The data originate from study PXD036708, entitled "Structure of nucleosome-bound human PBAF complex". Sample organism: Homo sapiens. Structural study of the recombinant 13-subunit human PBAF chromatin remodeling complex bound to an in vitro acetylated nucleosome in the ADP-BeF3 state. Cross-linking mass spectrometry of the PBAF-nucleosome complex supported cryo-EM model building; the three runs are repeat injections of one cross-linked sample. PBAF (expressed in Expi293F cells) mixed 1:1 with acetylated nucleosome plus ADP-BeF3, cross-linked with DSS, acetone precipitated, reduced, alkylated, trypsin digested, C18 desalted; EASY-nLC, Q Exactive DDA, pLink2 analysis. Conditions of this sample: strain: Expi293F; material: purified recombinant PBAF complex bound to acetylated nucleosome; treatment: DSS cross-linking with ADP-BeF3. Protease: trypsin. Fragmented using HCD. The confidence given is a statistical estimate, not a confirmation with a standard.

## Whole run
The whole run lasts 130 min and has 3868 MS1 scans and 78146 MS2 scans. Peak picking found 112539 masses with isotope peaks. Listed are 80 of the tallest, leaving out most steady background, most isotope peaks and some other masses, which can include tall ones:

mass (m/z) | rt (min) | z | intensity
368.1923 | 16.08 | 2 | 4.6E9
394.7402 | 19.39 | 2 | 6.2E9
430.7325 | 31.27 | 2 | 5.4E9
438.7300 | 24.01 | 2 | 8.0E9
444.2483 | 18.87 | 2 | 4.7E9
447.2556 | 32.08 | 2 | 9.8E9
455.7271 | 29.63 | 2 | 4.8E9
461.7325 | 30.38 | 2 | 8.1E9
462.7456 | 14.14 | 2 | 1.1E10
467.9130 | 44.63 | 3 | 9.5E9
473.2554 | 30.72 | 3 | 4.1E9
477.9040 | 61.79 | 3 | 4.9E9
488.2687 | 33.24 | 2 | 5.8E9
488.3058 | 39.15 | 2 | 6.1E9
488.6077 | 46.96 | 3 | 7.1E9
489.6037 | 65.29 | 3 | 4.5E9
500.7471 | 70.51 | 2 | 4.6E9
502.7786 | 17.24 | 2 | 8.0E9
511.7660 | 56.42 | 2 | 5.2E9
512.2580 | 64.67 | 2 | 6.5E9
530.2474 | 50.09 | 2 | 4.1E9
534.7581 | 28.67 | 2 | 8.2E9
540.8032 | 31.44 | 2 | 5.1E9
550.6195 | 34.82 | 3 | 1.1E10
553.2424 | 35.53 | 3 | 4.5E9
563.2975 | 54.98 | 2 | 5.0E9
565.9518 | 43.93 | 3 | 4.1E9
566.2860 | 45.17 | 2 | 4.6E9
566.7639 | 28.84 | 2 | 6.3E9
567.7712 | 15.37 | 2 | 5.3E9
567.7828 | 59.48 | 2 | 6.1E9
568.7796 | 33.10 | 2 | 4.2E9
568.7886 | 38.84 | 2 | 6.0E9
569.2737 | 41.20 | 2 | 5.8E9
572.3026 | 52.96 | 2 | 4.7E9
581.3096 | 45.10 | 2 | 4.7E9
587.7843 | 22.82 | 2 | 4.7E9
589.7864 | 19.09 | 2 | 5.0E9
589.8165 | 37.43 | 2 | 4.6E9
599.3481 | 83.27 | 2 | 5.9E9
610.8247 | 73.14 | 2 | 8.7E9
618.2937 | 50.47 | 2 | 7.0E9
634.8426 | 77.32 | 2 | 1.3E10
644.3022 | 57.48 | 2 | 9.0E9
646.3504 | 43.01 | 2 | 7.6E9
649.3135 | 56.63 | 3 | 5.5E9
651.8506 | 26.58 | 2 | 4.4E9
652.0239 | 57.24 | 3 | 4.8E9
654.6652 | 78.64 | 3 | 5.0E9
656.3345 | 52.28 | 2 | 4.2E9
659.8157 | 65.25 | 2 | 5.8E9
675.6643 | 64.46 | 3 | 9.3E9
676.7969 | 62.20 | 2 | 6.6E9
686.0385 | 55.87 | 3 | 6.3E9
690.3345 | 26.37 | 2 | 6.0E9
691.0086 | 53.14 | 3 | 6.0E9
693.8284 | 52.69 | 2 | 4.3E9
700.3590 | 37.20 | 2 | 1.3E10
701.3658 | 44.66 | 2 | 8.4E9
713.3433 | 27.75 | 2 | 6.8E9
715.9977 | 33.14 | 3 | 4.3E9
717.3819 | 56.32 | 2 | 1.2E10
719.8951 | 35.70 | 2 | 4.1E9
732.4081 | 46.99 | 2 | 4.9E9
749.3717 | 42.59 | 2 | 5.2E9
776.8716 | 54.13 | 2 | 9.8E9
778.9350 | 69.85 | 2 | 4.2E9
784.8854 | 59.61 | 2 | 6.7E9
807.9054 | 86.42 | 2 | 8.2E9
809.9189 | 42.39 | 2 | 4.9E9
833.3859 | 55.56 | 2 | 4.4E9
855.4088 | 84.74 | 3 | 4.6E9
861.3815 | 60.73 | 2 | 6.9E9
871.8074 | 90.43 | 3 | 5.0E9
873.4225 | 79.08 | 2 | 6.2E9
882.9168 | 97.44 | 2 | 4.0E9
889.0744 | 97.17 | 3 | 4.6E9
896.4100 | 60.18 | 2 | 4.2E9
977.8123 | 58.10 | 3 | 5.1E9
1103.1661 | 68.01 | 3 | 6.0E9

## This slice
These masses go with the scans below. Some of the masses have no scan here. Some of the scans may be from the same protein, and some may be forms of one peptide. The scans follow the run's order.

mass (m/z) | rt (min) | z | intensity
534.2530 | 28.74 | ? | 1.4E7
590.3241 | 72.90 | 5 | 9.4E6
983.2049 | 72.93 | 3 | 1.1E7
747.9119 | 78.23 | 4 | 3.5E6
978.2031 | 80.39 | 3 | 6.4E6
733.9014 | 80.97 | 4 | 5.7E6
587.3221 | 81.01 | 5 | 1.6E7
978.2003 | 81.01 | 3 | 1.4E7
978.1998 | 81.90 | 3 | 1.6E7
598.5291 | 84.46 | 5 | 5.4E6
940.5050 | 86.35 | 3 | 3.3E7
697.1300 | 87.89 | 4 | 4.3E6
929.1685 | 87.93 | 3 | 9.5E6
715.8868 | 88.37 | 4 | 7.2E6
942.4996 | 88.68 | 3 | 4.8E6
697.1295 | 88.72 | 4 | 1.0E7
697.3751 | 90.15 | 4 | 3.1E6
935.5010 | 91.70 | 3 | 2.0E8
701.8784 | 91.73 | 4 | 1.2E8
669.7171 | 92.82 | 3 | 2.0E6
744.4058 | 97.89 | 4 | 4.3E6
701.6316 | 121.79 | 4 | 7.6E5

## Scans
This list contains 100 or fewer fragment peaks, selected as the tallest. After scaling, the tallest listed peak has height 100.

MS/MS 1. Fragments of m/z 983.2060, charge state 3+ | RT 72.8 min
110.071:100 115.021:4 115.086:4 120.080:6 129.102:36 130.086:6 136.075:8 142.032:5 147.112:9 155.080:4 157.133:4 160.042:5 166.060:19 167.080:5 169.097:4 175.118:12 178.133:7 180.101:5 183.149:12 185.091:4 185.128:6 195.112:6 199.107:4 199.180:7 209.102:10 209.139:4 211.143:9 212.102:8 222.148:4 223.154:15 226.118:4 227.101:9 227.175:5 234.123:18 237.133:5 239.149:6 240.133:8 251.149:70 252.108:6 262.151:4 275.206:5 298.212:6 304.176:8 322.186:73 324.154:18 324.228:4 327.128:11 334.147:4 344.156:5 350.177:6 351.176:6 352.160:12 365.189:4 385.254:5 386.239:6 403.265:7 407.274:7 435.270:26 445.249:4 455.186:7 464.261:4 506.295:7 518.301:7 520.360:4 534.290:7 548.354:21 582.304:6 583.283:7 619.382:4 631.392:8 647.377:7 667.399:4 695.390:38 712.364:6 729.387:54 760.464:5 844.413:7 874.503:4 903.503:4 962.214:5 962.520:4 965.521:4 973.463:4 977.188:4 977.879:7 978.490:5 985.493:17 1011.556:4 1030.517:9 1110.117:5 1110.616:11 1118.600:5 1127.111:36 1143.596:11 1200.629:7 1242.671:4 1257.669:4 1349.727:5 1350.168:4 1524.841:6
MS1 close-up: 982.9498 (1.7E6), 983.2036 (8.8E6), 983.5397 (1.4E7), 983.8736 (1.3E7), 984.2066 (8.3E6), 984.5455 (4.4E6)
Interpreted peaks:
Imm-H: 110.071
y1-H2O: 129.102
y1-NH3: 130.086
y1: 147.112
int(AL-CO): 157.133
int(PI-CO): 183.149
int(AL): 185.128
int(PP): 195.112
int(PE-CO): 199.107
int(LL-CO): 199.180
int(HA): 209.102
int(HV-CO): 209.139
int(PI): 211.143
int(PN): 212.102
a2: 223.154
int(PE): 227.101
int(LL): 227.175
int(HV): 237.133
b2: 251.149
int(NH): 252.108
y2: 275.206
int(ALL): 298.212
b3-H2O: 304.176
b3: 322.186
int(PPE): 324.154
int(PII): 324.228
int(DPN): 327.128
int(NHV): 351.176
int(INH): 365.189
y3-H2O: 385.254
y3-NH3: 386.239
y3: 403.265
a4: 407.274
b4: 435.270
b8(2+): 445.249
int(PNDQ): 455.186
int(INHV): 464.261
a5: 520.360
int(PPEPI): 534.290
b5: 548.354
int(PNDQK): 583.283
b6-CH4SO: 631.392
int(PPEPII): 647.377
b6: 695.390
y6-NH3: 712.364
y6: 729.387
y7: 844.413
y9: 1030.517
b20(2+): 1110.117
b20(2+) M+1: 1110.616
y20-NH3(2+): 1118.600
y20(2+): 1127.111
y10: 1143.596
y21(2+): 1200.629
y11: 1242.671
Hits:
  LHALLM[+15.9949]PPEPIIINHVISVDPNDQKK (99%)
From: SWI/SNF-related matrix-associated actin-dependent regulator of chromatin subfamily D member 1 (SMARCD1, Q96GM5)

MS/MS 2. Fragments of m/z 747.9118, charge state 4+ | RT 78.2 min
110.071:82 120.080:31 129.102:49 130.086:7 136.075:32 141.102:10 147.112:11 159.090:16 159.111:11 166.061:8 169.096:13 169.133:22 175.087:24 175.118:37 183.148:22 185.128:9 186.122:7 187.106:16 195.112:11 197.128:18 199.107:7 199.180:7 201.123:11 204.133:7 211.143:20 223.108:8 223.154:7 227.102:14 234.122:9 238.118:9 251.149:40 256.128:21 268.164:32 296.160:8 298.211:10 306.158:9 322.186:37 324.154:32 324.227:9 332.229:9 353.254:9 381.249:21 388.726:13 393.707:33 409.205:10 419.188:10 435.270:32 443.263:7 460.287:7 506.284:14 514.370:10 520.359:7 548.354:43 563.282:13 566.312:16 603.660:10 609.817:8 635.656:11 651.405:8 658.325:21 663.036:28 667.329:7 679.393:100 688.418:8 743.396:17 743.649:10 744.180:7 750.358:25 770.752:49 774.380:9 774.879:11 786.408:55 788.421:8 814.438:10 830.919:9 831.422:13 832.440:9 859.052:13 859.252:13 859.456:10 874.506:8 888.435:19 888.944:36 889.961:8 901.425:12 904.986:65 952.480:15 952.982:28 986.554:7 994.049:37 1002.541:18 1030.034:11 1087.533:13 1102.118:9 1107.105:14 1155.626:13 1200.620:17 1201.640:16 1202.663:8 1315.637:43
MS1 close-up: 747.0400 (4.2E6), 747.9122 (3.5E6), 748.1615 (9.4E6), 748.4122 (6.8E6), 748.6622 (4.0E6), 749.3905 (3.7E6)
Relative to scan 1, this peptide measures about 41.02 Da heavier. The peaks in common include that scan's b2, b3, b4, b5 and y1.
Interpreted peaks:
Imm-H: 110.071
y1-H2O: 129.102
y1-NH3: 130.086
y1: 147.112
int(SV-CO): 159.111
int(SV-H2O): 169.096
int(PI-CO): 183.148
int(AL): 185.128
int(SV): 187.106
int(PP): 195.112
int(PE-CO): 199.107
int(IS): 201.123
int(PI): 211.143
a2: 223.154
int(PE): 227.102
b2: 251.149
int(ALL): 298.211
b3: 322.186
int(PPE): 324.154
int(PII): 324.227
y2: 332.229
b7(2+): 388.726
y6(2+): 393.707
b4: 435.270
y3-NH3: 443.263
y3: 460.287
a5: 520.359
b5: 548.354
y17(3+): 663.036
b6: 679.393
p-NH3(4+): 743.649
y20(3+): 770.752
y6: 786.408
y21(3+): 814.438
y14(2+): 832.440
b18-NH3(2+): 986.554
y17(2+): 994.049
b9: 1002.541
y9: 1087.533
b20(2+): 1102.118
y19(2+): 1107.105
y20(2+): 1155.626
y10: 1200.620
Hits:
  LHALLMPPEPIIINHVISVDPNDQK[+57.0215]K (70%)
From: SWI/SNF-related matrix-associated actin-dependent regulator of chromatin subfamily D member 1 (SMARCD1, Q96GM5), if the peptide is right

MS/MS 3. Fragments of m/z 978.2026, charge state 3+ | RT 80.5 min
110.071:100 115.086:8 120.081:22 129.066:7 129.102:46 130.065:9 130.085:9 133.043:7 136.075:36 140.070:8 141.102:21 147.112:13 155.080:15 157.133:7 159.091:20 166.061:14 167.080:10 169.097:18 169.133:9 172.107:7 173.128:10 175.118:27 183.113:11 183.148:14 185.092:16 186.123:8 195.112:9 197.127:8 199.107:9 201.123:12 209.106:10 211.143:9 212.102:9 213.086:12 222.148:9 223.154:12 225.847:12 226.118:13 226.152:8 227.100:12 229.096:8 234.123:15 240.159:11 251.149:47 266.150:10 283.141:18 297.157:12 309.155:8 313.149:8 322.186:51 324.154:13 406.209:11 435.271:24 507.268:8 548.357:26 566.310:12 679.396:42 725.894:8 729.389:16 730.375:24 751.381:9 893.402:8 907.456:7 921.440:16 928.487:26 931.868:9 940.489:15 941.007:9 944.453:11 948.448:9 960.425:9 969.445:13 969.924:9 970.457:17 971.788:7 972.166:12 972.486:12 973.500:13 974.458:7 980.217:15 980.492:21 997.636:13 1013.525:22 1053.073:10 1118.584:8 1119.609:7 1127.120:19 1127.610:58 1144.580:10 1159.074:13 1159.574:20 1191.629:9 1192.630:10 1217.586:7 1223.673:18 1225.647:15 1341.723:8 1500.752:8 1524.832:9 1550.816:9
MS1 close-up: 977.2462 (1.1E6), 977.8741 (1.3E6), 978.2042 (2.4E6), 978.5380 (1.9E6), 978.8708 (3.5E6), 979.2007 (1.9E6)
Compared with scan 1, this peptide measures about 15.01 Da lighter. The peaks in common include scan 1's b2, b3, b4, b5 and y1.
Interpreted peaks:
Imm-H: 110.071
y1-H2O: 129.102
y1-NH3: 130.085
y1: 147.112
a2: 223.154
b2: 251.149
b3: 322.186
int(PPE): 324.154
b4: 435.271
b5: 548.357
b6: 679.396
y6: 730.375
y8: 944.453
y20-H2O(2+): 1118.584
y20(2+): 1127.610
y10: 1144.580
y11-H2O: 1225.647
y24(2+): 1341.723
Hits:
  LHALLMPPEPIIINHVISVDPN[+0.9840]DQKK (55%)
  LHALLMPPEPIIINHVISVDPNDQ[+0.9840]KK (15%)
Same sequence; the site is what is uncertain.
From: SWI/SNF-related matrix-associated actin-dependent regulator of chromatin subfamily D member 1 (SMARCD1, Q96GM5), if the peptide is right

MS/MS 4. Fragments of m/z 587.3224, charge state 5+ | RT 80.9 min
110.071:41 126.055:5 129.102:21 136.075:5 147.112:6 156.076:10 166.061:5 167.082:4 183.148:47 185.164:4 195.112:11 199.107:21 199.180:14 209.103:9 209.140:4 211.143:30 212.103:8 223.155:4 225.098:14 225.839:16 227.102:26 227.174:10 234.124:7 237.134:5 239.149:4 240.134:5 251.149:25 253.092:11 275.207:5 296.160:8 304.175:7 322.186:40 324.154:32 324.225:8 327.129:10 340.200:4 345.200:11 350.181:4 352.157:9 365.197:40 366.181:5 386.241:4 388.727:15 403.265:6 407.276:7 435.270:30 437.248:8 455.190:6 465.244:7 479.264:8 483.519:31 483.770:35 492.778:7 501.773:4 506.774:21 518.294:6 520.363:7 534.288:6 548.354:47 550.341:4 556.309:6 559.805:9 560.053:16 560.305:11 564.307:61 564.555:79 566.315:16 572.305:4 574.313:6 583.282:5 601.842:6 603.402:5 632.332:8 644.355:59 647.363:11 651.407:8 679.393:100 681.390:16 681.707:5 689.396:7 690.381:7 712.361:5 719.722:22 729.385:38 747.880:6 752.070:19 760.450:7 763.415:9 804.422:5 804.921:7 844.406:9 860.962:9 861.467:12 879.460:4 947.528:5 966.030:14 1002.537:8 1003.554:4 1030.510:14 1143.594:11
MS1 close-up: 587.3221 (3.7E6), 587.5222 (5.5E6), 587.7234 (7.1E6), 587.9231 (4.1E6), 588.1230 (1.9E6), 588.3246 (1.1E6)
Relative to scan 1, the neutral mass is about 15.02 Da lighter. Shared peaks include scan 1's b5, y1, y2, y3, y6, y7, y9 and y10.
Interpreted peaks:
Imm-H: 110.071
y1-H2O: 129.102
y1: 147.112
int(PI-CO): 183.148
int(PP): 195.112
int(PE-CO): 199.107
int(LL-CO): 199.180
int(HA): 209.103
int(HV-CO): 209.140
int(PI): 211.143
int(PN): 212.103
a2: 223.155
int(N[+0.9840]H-CO): 225.098
int(PE): 227.102
int(LL): 227.174
int(HV): 237.134
b2: 251.149
int(N[+0.9840]H): 253.092
y2: 275.207
b3-H2O: 304.175
b3: 322.186
int(PPE): 324.154
int(PII): 324.225
int(DPN): 327.129
b6(2+): 340.200
y6(2+): 365.197
y3-NH3: 386.241
b7(2+): 388.727
y3: 403.265
a4: 407.276
b4: 435.270
b8(2+): 437.248
int(PNDQ): 455.190
int(IN[+0.9840]HV): 465.244
b9(2+): 501.773
y4: 518.294
int(PPEPI): 534.288
b5: 548.354
y10(2+): 572.305
y15(3+): 574.313
int(PNDQK): 583.282
y5: 632.332
y17(3+): 644.355
b6: 679.393
int(PIIIN[+0.9840]H): 689.396
y6-NH3: 712.361
y19(3+): 719.722
y6: 729.385
y13(2+): 747.880
y20(3+): 752.070
y14(2+): 804.422
y14(2+) M+1: 804.921
y7: 844.406
y15(2+): 860.962
y15(2+) M+1: 861.467
y17(2+): 966.030
b9: 1002.537
y9: 1030.510
y10: 1143.594
Hits:
  LHALLMPPEPIIIN[+0.9840]HVISVDPNDQKK (95%)
From: SWI/SNF-related matrix-associated actin-dependent regulator of chromatin subfamily D member 1 (SMARCD1, Q96GM5)

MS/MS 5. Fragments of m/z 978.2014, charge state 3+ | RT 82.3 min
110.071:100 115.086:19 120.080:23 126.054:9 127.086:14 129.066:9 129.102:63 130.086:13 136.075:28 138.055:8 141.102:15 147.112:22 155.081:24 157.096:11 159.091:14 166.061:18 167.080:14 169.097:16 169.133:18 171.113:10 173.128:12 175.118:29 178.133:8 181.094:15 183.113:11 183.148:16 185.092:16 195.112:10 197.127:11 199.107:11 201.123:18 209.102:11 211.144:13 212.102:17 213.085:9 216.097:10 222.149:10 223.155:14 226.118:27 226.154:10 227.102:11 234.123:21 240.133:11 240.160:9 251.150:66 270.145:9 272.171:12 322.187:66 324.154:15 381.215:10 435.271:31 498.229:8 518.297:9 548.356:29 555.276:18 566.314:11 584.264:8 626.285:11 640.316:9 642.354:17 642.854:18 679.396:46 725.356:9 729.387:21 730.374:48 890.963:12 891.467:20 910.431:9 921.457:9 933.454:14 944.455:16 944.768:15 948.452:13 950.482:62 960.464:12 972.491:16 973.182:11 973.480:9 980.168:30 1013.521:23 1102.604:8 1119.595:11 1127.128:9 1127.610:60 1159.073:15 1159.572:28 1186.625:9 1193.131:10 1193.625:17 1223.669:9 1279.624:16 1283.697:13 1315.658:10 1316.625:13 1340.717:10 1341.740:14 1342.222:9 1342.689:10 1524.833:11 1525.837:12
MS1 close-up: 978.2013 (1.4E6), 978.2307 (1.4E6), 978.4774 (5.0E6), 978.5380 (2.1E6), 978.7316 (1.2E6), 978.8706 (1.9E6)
Same neutral mass as scan 4, in a different charge state. A modification may sit on another residue here, which would move the fragments between the two sites. Shared peaks include that scan's b2, b3, b4, b5, b6, y1 and y4.
Interpreted peaks:
Imm-H: 110.071
y1-H2O: 129.102
y1-NH3: 130.086
y1: 147.112
a2: 223.155
b2: 251.150
b3: 322.187
int(PPE): 324.154
b4: 435.271
y4: 518.297
b5: 548.356
int(PN[+0.9840]DQK): 584.264
b6: 679.396
y6: 730.374
y8: 944.455
y20(2+): 1127.610
y21(2+): 1193.131
y21(2+) M+1: 1193.625
y24(2+): 1341.740
Hits:
  LHALLMPPEPIIINHVISVDPN[+0.9840]DQKK (65%)
  LHALLMPPEPIIIN[+0.9840]HVISVDPNDQKK (15%)
Same sequence; the site is what is uncertain.
From: SWI/SNF-related matrix-associated actin-dependent regulator of chromatin subfamily D member 1 (SMARCD1, Q96GM5)

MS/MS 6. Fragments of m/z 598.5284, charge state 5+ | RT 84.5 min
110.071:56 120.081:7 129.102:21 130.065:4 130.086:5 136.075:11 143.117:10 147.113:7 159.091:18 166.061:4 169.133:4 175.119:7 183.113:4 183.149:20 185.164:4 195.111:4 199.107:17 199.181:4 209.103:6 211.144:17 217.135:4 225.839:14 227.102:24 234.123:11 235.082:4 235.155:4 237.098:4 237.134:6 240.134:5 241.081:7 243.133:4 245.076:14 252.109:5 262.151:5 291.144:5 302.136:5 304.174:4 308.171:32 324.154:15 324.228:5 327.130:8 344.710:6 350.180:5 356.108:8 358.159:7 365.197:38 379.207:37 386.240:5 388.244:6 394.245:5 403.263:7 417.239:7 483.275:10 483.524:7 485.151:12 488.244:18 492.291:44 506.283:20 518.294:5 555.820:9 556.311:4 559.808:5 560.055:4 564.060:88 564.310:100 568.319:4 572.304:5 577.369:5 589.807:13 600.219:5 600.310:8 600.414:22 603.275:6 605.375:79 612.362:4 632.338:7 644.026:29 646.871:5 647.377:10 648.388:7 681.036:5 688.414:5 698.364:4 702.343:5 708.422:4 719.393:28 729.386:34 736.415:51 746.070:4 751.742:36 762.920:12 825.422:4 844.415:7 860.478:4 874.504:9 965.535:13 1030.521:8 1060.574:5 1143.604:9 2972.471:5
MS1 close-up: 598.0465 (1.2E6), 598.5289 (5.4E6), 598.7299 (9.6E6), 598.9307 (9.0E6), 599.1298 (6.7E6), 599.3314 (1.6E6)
Against scan 1, the neutral mass is about 41.01 Da heavier. Shared peaks include scan 1's y1, y3, y6, y7, y9 and y10. Moved by the same mass: scan 1's b6 to 736.415.
Interpreted peaks:
Imm-H: 110.071
y1-H2O: 129.102
y1-NH3: 130.086
a1: 143.117
y1: 147.113
int(PI-CO): 183.149
int(PP): 195.111
int(PE-CO): 199.107
int(HA): 209.103
int(PI): 211.144
int(PE): 227.102
int(HV): 237.134
int(NH): 252.109
int(SVD): 302.136
b2: 308.171
int(PPE): 324.154
int(PII): 324.228
int(DPN): 327.130
y6(2+): 365.197
b3: 379.207
y3-NH3: 386.240
y3: 403.263
b7(2+): 417.239
b4: 492.291
y4: 518.294
y10(2+): 572.304
b5: 605.375
y5: 632.338
y17(3+): 644.026
int(PPEPII): 647.377
int(PIIINH): 688.414
a6: 708.422
y19(3+): 719.393
y6: 729.386
b6: 736.415
y20(3+): 751.742
y7: 844.415
y15(2+): 860.478
y17(2+): 965.535
y9: 1030.521
y10: 1143.604
Hits:
  [+57.0215]-LHALLMPPEPIIINHVISVDPNDQKK (65%)
  LH[+57.0215]ALLMPPEPIIINHVISVDPNDQKK (10%)
Same sequence; the site is what is uncertain.
From: SWI/SNF-related matrix-associated actin-dependent regulator of chromatin subfamily D member 1 (SMARCD1, Q96GM5), if the peptide is right

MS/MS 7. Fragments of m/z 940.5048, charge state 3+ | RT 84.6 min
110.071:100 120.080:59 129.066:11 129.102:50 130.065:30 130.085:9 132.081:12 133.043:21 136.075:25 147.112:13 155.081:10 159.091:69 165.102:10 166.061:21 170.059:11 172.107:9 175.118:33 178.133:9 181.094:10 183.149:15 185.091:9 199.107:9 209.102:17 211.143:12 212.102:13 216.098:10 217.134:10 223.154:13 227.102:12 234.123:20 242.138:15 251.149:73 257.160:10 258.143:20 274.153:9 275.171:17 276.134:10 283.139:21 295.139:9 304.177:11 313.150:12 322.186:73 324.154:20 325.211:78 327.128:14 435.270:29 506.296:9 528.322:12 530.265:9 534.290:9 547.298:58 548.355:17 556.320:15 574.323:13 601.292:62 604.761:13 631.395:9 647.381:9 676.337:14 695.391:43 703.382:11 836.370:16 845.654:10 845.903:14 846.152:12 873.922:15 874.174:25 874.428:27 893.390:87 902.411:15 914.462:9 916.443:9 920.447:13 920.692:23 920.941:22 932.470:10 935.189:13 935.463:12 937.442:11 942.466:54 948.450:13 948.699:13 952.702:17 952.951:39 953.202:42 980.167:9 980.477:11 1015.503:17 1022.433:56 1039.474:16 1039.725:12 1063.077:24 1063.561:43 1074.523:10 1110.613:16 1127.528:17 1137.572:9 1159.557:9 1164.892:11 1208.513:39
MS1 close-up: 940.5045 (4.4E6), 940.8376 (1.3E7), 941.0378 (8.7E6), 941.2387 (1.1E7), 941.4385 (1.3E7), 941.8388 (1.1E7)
Compared with scan 1, the neutral mass is about 128.10 Da lighter. Shared peaks include that scan's b2, b3, b4, b5, b6 and y1. Shifted by that mass: scan 1's y6 to 601.292 (y5 here), y9 to 902.411 (y8 here), y10 to 1015.503 (y9 here).
Interpreted peaks:
Imm-H: 110.071
y1-H2O: 129.102
y1-NH3: 130.085
y1: 147.112
a2: 223.154
b2: 251.149
y2-H2O: 257.160
y2-NH3: 258.143
y2: 275.171
b3-H2O: 304.177
b3: 322.186
int(PPE): 324.154
int(DPN): 327.128
b4: 435.270
int(PPEPI): 534.290
b5: 548.355
y5: 601.292
b6-CH4SO: 631.395
b6: 695.391
y8: 902.411
y9: 1015.503
Hits:
  LHALLM[+15.9949]PPEPIIINHVISVDPNDQK (90%)
From: SWI/SNF-related matrix-associated actin-dependent regulator of chromatin subfamily D member 1 (SMARCD1, Q96GM5)

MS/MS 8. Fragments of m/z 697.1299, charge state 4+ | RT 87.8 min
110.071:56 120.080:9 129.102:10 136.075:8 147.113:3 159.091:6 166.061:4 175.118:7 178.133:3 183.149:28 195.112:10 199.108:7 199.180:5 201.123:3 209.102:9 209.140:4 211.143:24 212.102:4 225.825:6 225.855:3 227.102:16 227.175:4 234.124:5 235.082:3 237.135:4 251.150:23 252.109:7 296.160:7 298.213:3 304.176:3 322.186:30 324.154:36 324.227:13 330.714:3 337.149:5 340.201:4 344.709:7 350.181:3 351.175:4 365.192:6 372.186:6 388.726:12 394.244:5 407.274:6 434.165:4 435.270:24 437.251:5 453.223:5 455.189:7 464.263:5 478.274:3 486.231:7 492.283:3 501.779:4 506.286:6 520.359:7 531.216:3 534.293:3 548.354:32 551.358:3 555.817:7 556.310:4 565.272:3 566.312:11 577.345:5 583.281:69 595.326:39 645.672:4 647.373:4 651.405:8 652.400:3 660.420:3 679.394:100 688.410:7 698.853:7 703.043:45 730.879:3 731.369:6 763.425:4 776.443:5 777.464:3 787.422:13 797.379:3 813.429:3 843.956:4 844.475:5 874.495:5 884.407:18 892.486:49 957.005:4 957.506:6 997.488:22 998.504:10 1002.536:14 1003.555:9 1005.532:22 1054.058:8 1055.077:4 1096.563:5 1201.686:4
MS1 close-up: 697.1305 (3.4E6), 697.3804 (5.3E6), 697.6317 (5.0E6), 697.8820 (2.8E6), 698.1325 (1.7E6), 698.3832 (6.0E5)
Against scan 7, the neutral mass is about 34.00 Da lighter. The peaks in common include scan 7's b2, b3, b4, b5 and y1.
Interpreted peaks:
Imm-H: 110.071
y1-H2O: 129.102
y1: 147.113
int(PI-CO): 183.149
int(PP): 195.112
int(PE-CO): 199.108
int(LL-CO): 199.180
int(IS): 201.123
int(HA): 209.102
int(HV-CO): 209.140
int(PI): 211.143
int(PN): 212.102
int(PE): 227.102
int(LL): 227.175
int(HV): 237.135
b2: 251.150
int(NH): 252.109
int(ALL): 298.213
b3-H2O: 304.176
b3: 322.186
int(PPE): 324.154
int(PII): 324.227
b6(2+): 340.201
int(NHV): 351.175
int(INH): 365.192
y3: 372.186
b7(2+): 388.726
a4: 407.274
b4: 435.270
b8(2+): 437.251
int(INHV): 464.263
int(IINH): 478.274
y4: 486.231
b9(2+): 501.779
a5: 520.359
int(PPEPI): 534.293
b5: 548.354
y5-H2O: 565.272
y5: 583.281
y16(3+): 595.326
int(PPEPII): 647.373
b6: 679.394
int(PIIINH): 688.410
y19(3+): 703.043
y13(2+): 730.879
b7: 776.443
y14(2+): 787.422
y7: 797.379
y15(2+): 843.956
y8: 884.407
y16(2+): 892.486
y17(2+): 957.005
y17(2+) M+1: 957.506
y9: 997.488
b9: 1002.536
y18(2+): 1005.532
y19(2+): 1054.058
y10: 1096.563
Hits:
  LHALLMPPEPIIINHVISVDPND[-18.0106]QK (85%)
From: SWI/SNF-related matrix-associated actin-dependent regulator of chromatin subfamily D member 1 (SMARCD1, Q96GM5)

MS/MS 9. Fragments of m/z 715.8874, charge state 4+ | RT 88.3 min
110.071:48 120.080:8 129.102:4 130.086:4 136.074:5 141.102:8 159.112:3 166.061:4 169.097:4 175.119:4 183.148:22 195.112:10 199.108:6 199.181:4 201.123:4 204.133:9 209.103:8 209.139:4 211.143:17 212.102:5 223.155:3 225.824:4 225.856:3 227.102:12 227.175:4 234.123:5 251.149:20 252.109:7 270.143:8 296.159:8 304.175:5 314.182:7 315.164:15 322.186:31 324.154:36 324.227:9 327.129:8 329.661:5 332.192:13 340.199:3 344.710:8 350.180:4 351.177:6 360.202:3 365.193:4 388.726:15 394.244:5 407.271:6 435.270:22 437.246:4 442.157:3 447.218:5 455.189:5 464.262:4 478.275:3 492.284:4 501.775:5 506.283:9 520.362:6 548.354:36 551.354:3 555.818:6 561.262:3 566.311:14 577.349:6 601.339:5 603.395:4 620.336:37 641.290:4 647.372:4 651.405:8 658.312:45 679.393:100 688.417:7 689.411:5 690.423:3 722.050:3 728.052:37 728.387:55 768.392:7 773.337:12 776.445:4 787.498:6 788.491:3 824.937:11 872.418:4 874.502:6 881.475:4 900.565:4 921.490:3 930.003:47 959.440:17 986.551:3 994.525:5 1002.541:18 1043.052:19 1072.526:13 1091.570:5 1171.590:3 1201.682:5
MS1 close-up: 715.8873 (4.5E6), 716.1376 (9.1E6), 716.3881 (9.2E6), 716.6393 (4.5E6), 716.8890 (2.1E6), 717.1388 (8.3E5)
Interpreted peaks: nothing assigned
Hits: no reliable match

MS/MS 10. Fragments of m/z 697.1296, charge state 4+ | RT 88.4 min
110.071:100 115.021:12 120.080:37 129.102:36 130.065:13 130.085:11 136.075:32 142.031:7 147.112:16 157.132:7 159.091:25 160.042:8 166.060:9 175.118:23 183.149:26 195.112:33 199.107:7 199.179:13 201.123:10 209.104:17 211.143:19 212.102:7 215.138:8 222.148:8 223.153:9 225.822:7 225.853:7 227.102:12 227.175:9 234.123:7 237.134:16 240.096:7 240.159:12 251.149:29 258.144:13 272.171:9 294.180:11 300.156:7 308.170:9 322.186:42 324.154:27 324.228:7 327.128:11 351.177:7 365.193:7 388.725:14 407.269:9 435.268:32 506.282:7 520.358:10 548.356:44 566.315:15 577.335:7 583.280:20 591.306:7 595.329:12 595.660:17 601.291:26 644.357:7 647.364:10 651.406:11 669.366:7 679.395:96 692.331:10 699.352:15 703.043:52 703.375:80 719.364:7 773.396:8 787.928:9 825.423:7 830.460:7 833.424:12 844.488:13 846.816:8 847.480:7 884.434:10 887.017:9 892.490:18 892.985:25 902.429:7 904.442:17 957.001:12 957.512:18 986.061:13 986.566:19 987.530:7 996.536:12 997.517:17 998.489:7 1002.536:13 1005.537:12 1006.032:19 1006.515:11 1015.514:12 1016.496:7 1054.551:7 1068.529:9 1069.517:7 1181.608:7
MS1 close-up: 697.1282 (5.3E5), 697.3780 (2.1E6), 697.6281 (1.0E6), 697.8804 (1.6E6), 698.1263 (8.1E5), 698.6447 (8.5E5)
Interpreted peaks: nothing assigned
Hits: no reliable match

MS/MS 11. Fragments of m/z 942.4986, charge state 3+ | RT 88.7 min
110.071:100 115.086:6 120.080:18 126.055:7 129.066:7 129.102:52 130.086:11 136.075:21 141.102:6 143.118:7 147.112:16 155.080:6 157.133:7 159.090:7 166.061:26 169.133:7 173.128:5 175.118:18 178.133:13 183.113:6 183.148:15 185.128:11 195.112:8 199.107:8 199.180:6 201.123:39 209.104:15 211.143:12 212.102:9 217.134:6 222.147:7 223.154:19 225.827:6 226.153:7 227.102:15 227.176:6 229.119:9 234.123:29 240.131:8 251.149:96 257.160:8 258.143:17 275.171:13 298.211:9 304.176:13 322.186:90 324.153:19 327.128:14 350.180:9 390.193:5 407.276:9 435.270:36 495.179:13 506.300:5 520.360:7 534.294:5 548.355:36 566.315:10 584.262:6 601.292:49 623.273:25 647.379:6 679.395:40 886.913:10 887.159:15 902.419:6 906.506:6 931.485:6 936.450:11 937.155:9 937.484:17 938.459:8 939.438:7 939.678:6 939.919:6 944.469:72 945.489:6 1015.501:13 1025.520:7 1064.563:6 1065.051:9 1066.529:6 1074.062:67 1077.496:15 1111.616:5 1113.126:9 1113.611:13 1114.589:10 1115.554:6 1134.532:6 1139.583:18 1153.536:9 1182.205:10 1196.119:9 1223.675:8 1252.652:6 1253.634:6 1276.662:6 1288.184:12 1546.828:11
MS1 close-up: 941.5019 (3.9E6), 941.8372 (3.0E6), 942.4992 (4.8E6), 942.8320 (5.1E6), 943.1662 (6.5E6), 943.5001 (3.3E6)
Compared with scan 7, the neutral mass is about 5.98 Da heavier. Shared peaks include scan 7's b3, b4, b5, y1, y2, y5, y8 and y9.
Interpreted peaks:
Imm-H: 110.071
y1-H2O: 129.102
y1-NH3: 130.086
y1: 147.112
int(AL-CO): 157.133
int(IS-CO): 173.128
int(IS-H2O): 183.113
int(PI-CO): 183.148
int(AL): 185.128
int(PP): 195.112
int(LL-CO): 199.180
int(IS): 201.123
int(HA): 209.104
int(PI): 211.143
int(PN): 212.102
a2: 223.154
int(LL): 227.176
b2: 251.149
y2-H2O: 257.160
y2-NH3: 258.143
y2: 275.171
int(ALL): 298.211
b3-H2O: 304.176
b3: 322.186
int(DPN): 327.128
y3: 390.193
a4: 407.276
b4: 435.270
a5: 520.360
b5: 548.355
y5-NH3: 584.262
y5: 601.292
b6: 679.395
y8: 902.419
y9: 1015.501
y19-H2O(2+): 1065.051
y19(2+): 1074.062
y20(2+): 1139.583
y21(2+): 1196.119
y22(2+): 1252.652
y23(2+): 1288.184
Hits:
  LHALLMPPEPIIINHVISVDPNDQK + a sodium ion in place of a proton (+21.982 Da) (site open) (90%)
From: SWI/SNF-related matrix-associated actin-dependent regulator of chromatin subfamily D member 1 (SMARCD1, Q96GM5)

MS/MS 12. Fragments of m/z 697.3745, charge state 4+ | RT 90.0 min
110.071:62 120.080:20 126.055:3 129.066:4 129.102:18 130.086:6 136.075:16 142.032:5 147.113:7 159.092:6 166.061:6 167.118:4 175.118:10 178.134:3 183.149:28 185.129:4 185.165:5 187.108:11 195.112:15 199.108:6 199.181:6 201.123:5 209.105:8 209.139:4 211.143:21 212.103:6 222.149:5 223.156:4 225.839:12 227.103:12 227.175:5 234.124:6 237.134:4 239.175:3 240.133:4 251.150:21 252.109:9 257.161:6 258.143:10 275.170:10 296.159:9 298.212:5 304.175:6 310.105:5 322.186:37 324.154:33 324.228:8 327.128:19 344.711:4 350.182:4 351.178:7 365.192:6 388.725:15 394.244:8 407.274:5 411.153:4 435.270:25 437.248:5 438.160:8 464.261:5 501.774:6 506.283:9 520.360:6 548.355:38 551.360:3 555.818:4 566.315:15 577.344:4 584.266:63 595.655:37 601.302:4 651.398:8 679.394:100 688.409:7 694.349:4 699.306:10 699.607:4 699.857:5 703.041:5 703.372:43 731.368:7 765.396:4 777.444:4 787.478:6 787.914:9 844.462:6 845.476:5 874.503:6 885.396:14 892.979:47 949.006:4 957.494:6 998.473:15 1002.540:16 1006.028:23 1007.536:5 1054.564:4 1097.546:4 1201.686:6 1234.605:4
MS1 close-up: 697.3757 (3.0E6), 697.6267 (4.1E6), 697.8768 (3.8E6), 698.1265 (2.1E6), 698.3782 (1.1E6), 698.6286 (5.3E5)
Interpreted peaks: nothing assigned
Hits: unidentified

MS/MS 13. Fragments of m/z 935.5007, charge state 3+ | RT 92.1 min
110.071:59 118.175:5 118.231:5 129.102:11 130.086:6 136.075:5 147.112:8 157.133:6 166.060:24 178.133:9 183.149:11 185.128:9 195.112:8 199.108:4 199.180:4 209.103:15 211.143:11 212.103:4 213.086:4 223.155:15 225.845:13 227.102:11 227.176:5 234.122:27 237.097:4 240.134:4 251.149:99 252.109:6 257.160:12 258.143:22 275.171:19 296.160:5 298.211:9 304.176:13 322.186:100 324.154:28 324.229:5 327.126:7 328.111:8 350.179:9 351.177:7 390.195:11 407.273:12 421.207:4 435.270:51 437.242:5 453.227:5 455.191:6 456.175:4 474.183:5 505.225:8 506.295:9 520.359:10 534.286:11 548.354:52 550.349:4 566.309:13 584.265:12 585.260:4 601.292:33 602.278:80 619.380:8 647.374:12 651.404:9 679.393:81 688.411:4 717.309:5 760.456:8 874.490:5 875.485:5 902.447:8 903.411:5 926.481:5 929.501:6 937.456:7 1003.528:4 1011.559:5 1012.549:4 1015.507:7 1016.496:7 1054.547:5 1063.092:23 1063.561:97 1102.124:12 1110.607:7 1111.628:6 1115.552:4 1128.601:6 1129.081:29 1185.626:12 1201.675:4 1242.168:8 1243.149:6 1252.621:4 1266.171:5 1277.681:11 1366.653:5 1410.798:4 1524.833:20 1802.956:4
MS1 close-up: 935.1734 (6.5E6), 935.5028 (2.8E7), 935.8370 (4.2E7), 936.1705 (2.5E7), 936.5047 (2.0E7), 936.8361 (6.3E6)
Compared with scan 4, the neutral mass is about 128.10 Da lighter. The peaks in common include that scan's b2, b3, b4, b5, b6 and y1. Shifted by that mass: that scan's y3 to 275.171 (y2 here), y4 to 390.195 (y3 here).
Interpreted peaks:
Imm-H: 110.071
y1-H2O: 129.102
y1-NH3: 130.086
y1: 147.112
int(AL-CO): 157.133
int(PI-CO): 183.149
int(AL): 185.128
int(PP): 195.112
int(PE-CO): 199.108
int(LL-CO): 199.180
int(HA): 209.103
int(PI): 211.143
int(DP): 213.086
a2: 223.155
int(PE): 227.102
int(LL): 227.176
b2: 251.149
int(NH): 252.109
y2-H2O: 257.160
y2-NH3: 258.143
y2: 275.171
int(ALL): 298.211
b3-H2O: 304.176
b3: 322.186
int(PPE): 324.154
int(PII): 324.229
int(DPN[+0.9840]): 328.111
int(NHV): 351.177
y3: 390.195
a4: 407.273
int(PPEP): 421.207
b4: 435.270
int(PEPI): 437.242
y4: 505.225
a5: 520.359
b5: 548.354
y5-H2O: 584.265
y5-NH3: 585.260
y5: 602.278
int(PPEPII): 647.374
a6: 651.404
b6: 679.393
int(PIIINH): 688.411
y6: 717.309
y8: 903.411
p-H2O(3+): 929.501
y9: 1016.496
y19-H2O(2+): 1054.547
y19(2+): 1063.561
b20(2+): 1102.124
y10: 1115.552
y20(2+): 1129.081
y21(2+): 1185.626
y22(2+): 1242.168
y11: 1252.621
y23(2+): 1277.681
y12: 1366.653
y16: 1802.956
Hits:
  LHALLMPPEPIIINHVISVDPN[+0.9840]DQK (98%)
From: SWI/SNF-related matrix-associated actin-dependent regulator of chromatin subfamily D member 1 (SMARCD1, Q96GM5)

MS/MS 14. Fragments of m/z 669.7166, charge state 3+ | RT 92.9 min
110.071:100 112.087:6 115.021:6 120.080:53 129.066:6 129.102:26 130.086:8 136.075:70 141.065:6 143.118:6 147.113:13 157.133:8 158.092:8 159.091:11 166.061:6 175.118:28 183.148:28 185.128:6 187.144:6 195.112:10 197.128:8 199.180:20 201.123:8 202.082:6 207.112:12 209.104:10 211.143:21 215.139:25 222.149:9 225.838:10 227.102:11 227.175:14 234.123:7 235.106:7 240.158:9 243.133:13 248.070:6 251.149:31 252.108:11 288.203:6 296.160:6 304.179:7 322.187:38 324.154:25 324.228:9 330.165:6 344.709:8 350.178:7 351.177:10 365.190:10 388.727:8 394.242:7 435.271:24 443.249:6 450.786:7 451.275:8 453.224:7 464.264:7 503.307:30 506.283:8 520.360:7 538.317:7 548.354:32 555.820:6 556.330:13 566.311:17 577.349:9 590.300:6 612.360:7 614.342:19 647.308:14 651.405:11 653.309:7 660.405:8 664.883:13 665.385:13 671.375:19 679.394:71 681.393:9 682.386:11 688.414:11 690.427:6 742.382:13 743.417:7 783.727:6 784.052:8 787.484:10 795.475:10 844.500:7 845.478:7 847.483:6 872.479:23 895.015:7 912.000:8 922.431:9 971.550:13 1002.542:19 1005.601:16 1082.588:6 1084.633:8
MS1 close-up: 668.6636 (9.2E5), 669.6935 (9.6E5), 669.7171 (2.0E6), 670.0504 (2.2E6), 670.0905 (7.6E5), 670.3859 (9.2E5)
Relative to scan 8, this peptide measures about 778.36 Da lighter. Recurring here: scan 8's b2, b3, b4, b5, b6, b7(2+) and b9. Shifted by that mass, divided by the ion's charge: that scan's y16(2+) to 503.307 (y9(2+) here), y19(2+) to 664.883 (y12(2+) here).
Interpreted peaks:
Imm-H: 110.071
y2-H2O: 201.123
b2: 251.149
b3-H2O: 304.179
b3: 322.187
int(PPE): 324.154
int(PII): 324.228
int(NHV): 351.177
int(INH): 365.190
b7(2+): 388.727
b4: 435.271
int(INHV): 464.264
y9(2+): 503.307
a5: 520.360
b5: 548.354
y12(2+): 664.883
y12(2+) M+1: 665.385
b6: 679.394
y6: 682.386
int(PIIINH): 688.414
y7: 795.475
b15(2+): 845.478
b16(2+): 895.015
b9: 1002.542
y9: 1005.601
Hits:
  LHALLMPPEPIIINHVIS (99%)
From: SWI/SNF-related matrix-associated actin-dependent regulator of chromatin subfamily D member 1 (SMARCD1, Q96GM5)

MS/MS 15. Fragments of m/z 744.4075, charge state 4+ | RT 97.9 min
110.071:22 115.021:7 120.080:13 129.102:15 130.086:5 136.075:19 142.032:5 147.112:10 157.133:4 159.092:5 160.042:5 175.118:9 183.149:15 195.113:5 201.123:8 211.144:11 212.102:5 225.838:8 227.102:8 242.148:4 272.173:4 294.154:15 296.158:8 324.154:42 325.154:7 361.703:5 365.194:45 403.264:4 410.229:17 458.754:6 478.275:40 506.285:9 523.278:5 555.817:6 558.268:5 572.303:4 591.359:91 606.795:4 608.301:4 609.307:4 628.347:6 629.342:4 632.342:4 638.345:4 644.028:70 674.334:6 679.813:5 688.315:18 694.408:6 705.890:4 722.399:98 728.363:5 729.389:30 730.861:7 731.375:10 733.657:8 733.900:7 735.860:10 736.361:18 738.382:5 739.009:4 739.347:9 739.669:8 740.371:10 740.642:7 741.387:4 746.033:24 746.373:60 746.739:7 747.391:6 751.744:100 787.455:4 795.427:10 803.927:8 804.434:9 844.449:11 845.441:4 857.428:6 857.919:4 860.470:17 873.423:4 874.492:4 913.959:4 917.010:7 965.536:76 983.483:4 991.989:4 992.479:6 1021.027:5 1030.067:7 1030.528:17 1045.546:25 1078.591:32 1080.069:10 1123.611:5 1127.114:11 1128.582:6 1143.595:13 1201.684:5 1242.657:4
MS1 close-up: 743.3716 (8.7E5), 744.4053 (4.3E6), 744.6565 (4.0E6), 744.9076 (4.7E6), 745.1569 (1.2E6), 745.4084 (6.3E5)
Relative to scan 1, the neutral mass is about 27.00 Da heavier. Recurring here: scan 1's y1, y3, y6, y9, y10, y11 and y20(2+). Shifted by that mass, divided by the ion's charge: scan 1's b6 to 722.399, b8(2+) to 458.754, b20(2+) to 1123.611.
Interpreted peaks:
Imm-H: 110.071
a1: 129.102
y1-NH3: 130.086
y1: 147.112
int(PI-CO): 183.149
int(PP): 195.113
int(IS): 201.123
int(PI): 211.144
int(PN): 212.102
int(PE): 227.102
b2: 294.154
int(PPE): 324.154
b6(2+): 361.703
b3: 365.194
y3: 403.264
b7(2+): 410.229
b8(2+): 458.754
b4: 478.275
b9(2+): 523.278
y10(2+): 572.303
b5: 591.359
b11(2+): 628.347
y5: 632.342
y17(3+): 644.028
a6: 694.408
b6: 722.399
y6: 729.389
y13-H2O(2+): 738.382
y13(2+): 747.391
y20(3+): 751.744
y21(3+): 795.427
y14(2+): 803.927
y14(2+) M+1: 804.434
y15(2+): 860.470
y16(2+): 917.010
y17(2+): 965.536
y18(2+): 1030.067
y9: 1030.528
b9: 1045.546
y19(2+): 1078.591
b20(2+): 1123.611
y20(2+): 1127.114
y10: 1143.595
y11: 1242.657
Hits:
  [+43.0058]-LHALLMPPEPIIINHVISVDPNDQKK (80%)
From: SWI/SNF-related matrix-associated actin-dependent regulator of chromatin subfamily D member 1 (SMARCD1, Q96GM5), if the peptide is right

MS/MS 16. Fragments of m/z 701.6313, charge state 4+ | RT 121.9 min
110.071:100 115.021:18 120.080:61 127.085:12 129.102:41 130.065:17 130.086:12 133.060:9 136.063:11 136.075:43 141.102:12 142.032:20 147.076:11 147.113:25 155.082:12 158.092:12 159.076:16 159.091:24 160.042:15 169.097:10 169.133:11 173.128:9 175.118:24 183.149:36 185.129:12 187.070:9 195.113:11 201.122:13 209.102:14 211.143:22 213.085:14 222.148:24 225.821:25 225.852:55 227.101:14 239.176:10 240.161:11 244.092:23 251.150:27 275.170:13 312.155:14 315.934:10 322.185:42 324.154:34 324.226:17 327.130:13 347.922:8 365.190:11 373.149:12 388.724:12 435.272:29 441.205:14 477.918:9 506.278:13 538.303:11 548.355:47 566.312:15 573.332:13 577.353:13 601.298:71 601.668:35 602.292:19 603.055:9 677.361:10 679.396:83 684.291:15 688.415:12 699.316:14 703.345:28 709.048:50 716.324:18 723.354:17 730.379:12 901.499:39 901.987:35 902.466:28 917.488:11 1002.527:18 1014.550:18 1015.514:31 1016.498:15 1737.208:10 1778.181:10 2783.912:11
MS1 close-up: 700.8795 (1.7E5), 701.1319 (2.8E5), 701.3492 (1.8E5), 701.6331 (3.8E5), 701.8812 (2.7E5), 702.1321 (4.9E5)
Compared with scan 13, this peptide measures about 0.98 Da lighter. Shared peaks include that scan's b2, b3, b4, b5, b6, y1 and y2. Moved by the same mass: that scan's y5 to 601.298, y6 to 716.324, y9 to 1015.514.
Interpreted peaks:
Imm-H: 110.071
y1-H2O: 129.102
y1-NH3: 130.086
y1: 147.113
b2: 251.150
y2: 275.170
int(VDP): 312.155
b3: 322.185
int(PPE): 324.154
int(PII): 324.226
int(DPN): 327.130
int(INH): 365.190
b7(2+): 388.724
b4: 435.272
b5: 548.355
y5: 601.298
b6: 679.396
int(PIIINH): 688.415
y19(3+): 709.048
y6: 716.324
y16(2+): 901.499
b9: 1002.527
y18(2+): 1014.550
y9: 1015.514
Hits:
  LHALLMPPEPIIINHVISVDPNDQK (99%)
From: SWI/SNF-related matrix-associated actin-dependent regulator of chromatin subfamily D member 1 (SMARCD1, Q96GM5)

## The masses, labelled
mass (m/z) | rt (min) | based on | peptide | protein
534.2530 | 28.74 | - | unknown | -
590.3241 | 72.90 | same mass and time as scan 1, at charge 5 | LHALLM[+15.9949]PPEPIIINHVISVDPNDQKK | SMARCD1
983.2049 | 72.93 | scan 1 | LHALLM[+15.9949]PPEPIIINHVISVDPNDQKK | SMARCD1
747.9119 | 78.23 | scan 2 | LHALLMPPEPIIINHVISVDPNDQK[+57.0215]K (uncertain) | SMARCD1, if the peptide is right
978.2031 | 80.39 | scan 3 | LHALLMPPEPIIINHVISVDPN[+0.9840]DQKK (uncertain) | SMARCD1, if the peptide is right
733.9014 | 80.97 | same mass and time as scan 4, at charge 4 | LHALLMPPEPIIIN[+0.9840]HVISVDPNDQKK | SMARCD1
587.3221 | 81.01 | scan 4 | LHALLMPPEPIIIN[+0.9840]HVISVDPNDQKK | SMARCD1
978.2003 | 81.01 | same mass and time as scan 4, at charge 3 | LHALLMPPEPIIIN[+0.9840]HVISVDPNDQKK | SMARCD1
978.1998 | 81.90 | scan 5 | LHALLMPPEPIIINHVISVDPN[+0.9840]DQKK (site uncertain) | SMARCD1
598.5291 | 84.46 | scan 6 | [+57.0215]-LHALLMPPEPIIINHVISVDPNDQKK (uncertain) | SMARCD1, if the peptide is right
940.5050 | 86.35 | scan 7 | LHALLM[+15.9949]PPEPIIINHVISVDPNDQK | SMARCD1
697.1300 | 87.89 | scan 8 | LHALLMPPEPIIINHVISVDPND[-18.0106]QK | SMARCD1
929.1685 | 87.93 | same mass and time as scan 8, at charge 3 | LHALLMPPEPIIINHVISVDPND[-18.0106]QK | SMARCD1
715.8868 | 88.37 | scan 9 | unknown | -
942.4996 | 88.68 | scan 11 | LHALLMPPEPIIINHVISVDPNDQK, carrying a sodium ion in place of a proton (+21.982 Da) at an undetermined site | SMARCD1
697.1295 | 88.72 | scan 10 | unknown | -
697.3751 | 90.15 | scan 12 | unknown | -
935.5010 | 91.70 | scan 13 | LHALLMPPEPIIINHVISVDPN[+0.9840]DQK | SMARCD1
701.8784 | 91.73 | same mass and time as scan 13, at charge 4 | LHALLMPPEPIIINHVISVDPN[+0.9840]DQK | SMARCD1
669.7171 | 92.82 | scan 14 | LHALLMPPEPIIINHVIS | SMARCD1
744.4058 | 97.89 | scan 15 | [+43.0058]-LHALLMPPEPIIINHVISVDPNDQKK (uncertain) | SMARCD1, if the peptide is right
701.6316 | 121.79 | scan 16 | LHALLMPPEPIIINHVISVDPNDQK | SMARCD1

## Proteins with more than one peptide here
- Scans 1, 4, 5, 7, 8, 11, 13, 14 and 16: 3 peptides of SWI/SNF-related matrix-associated actin-dependent regulator of chromatin subfamily D member 1 (SMARCD1, Q96GM5). These scans cover residues 361-386 of its 515 residues. Scans 2, 3, 6 and 15 may belong here too.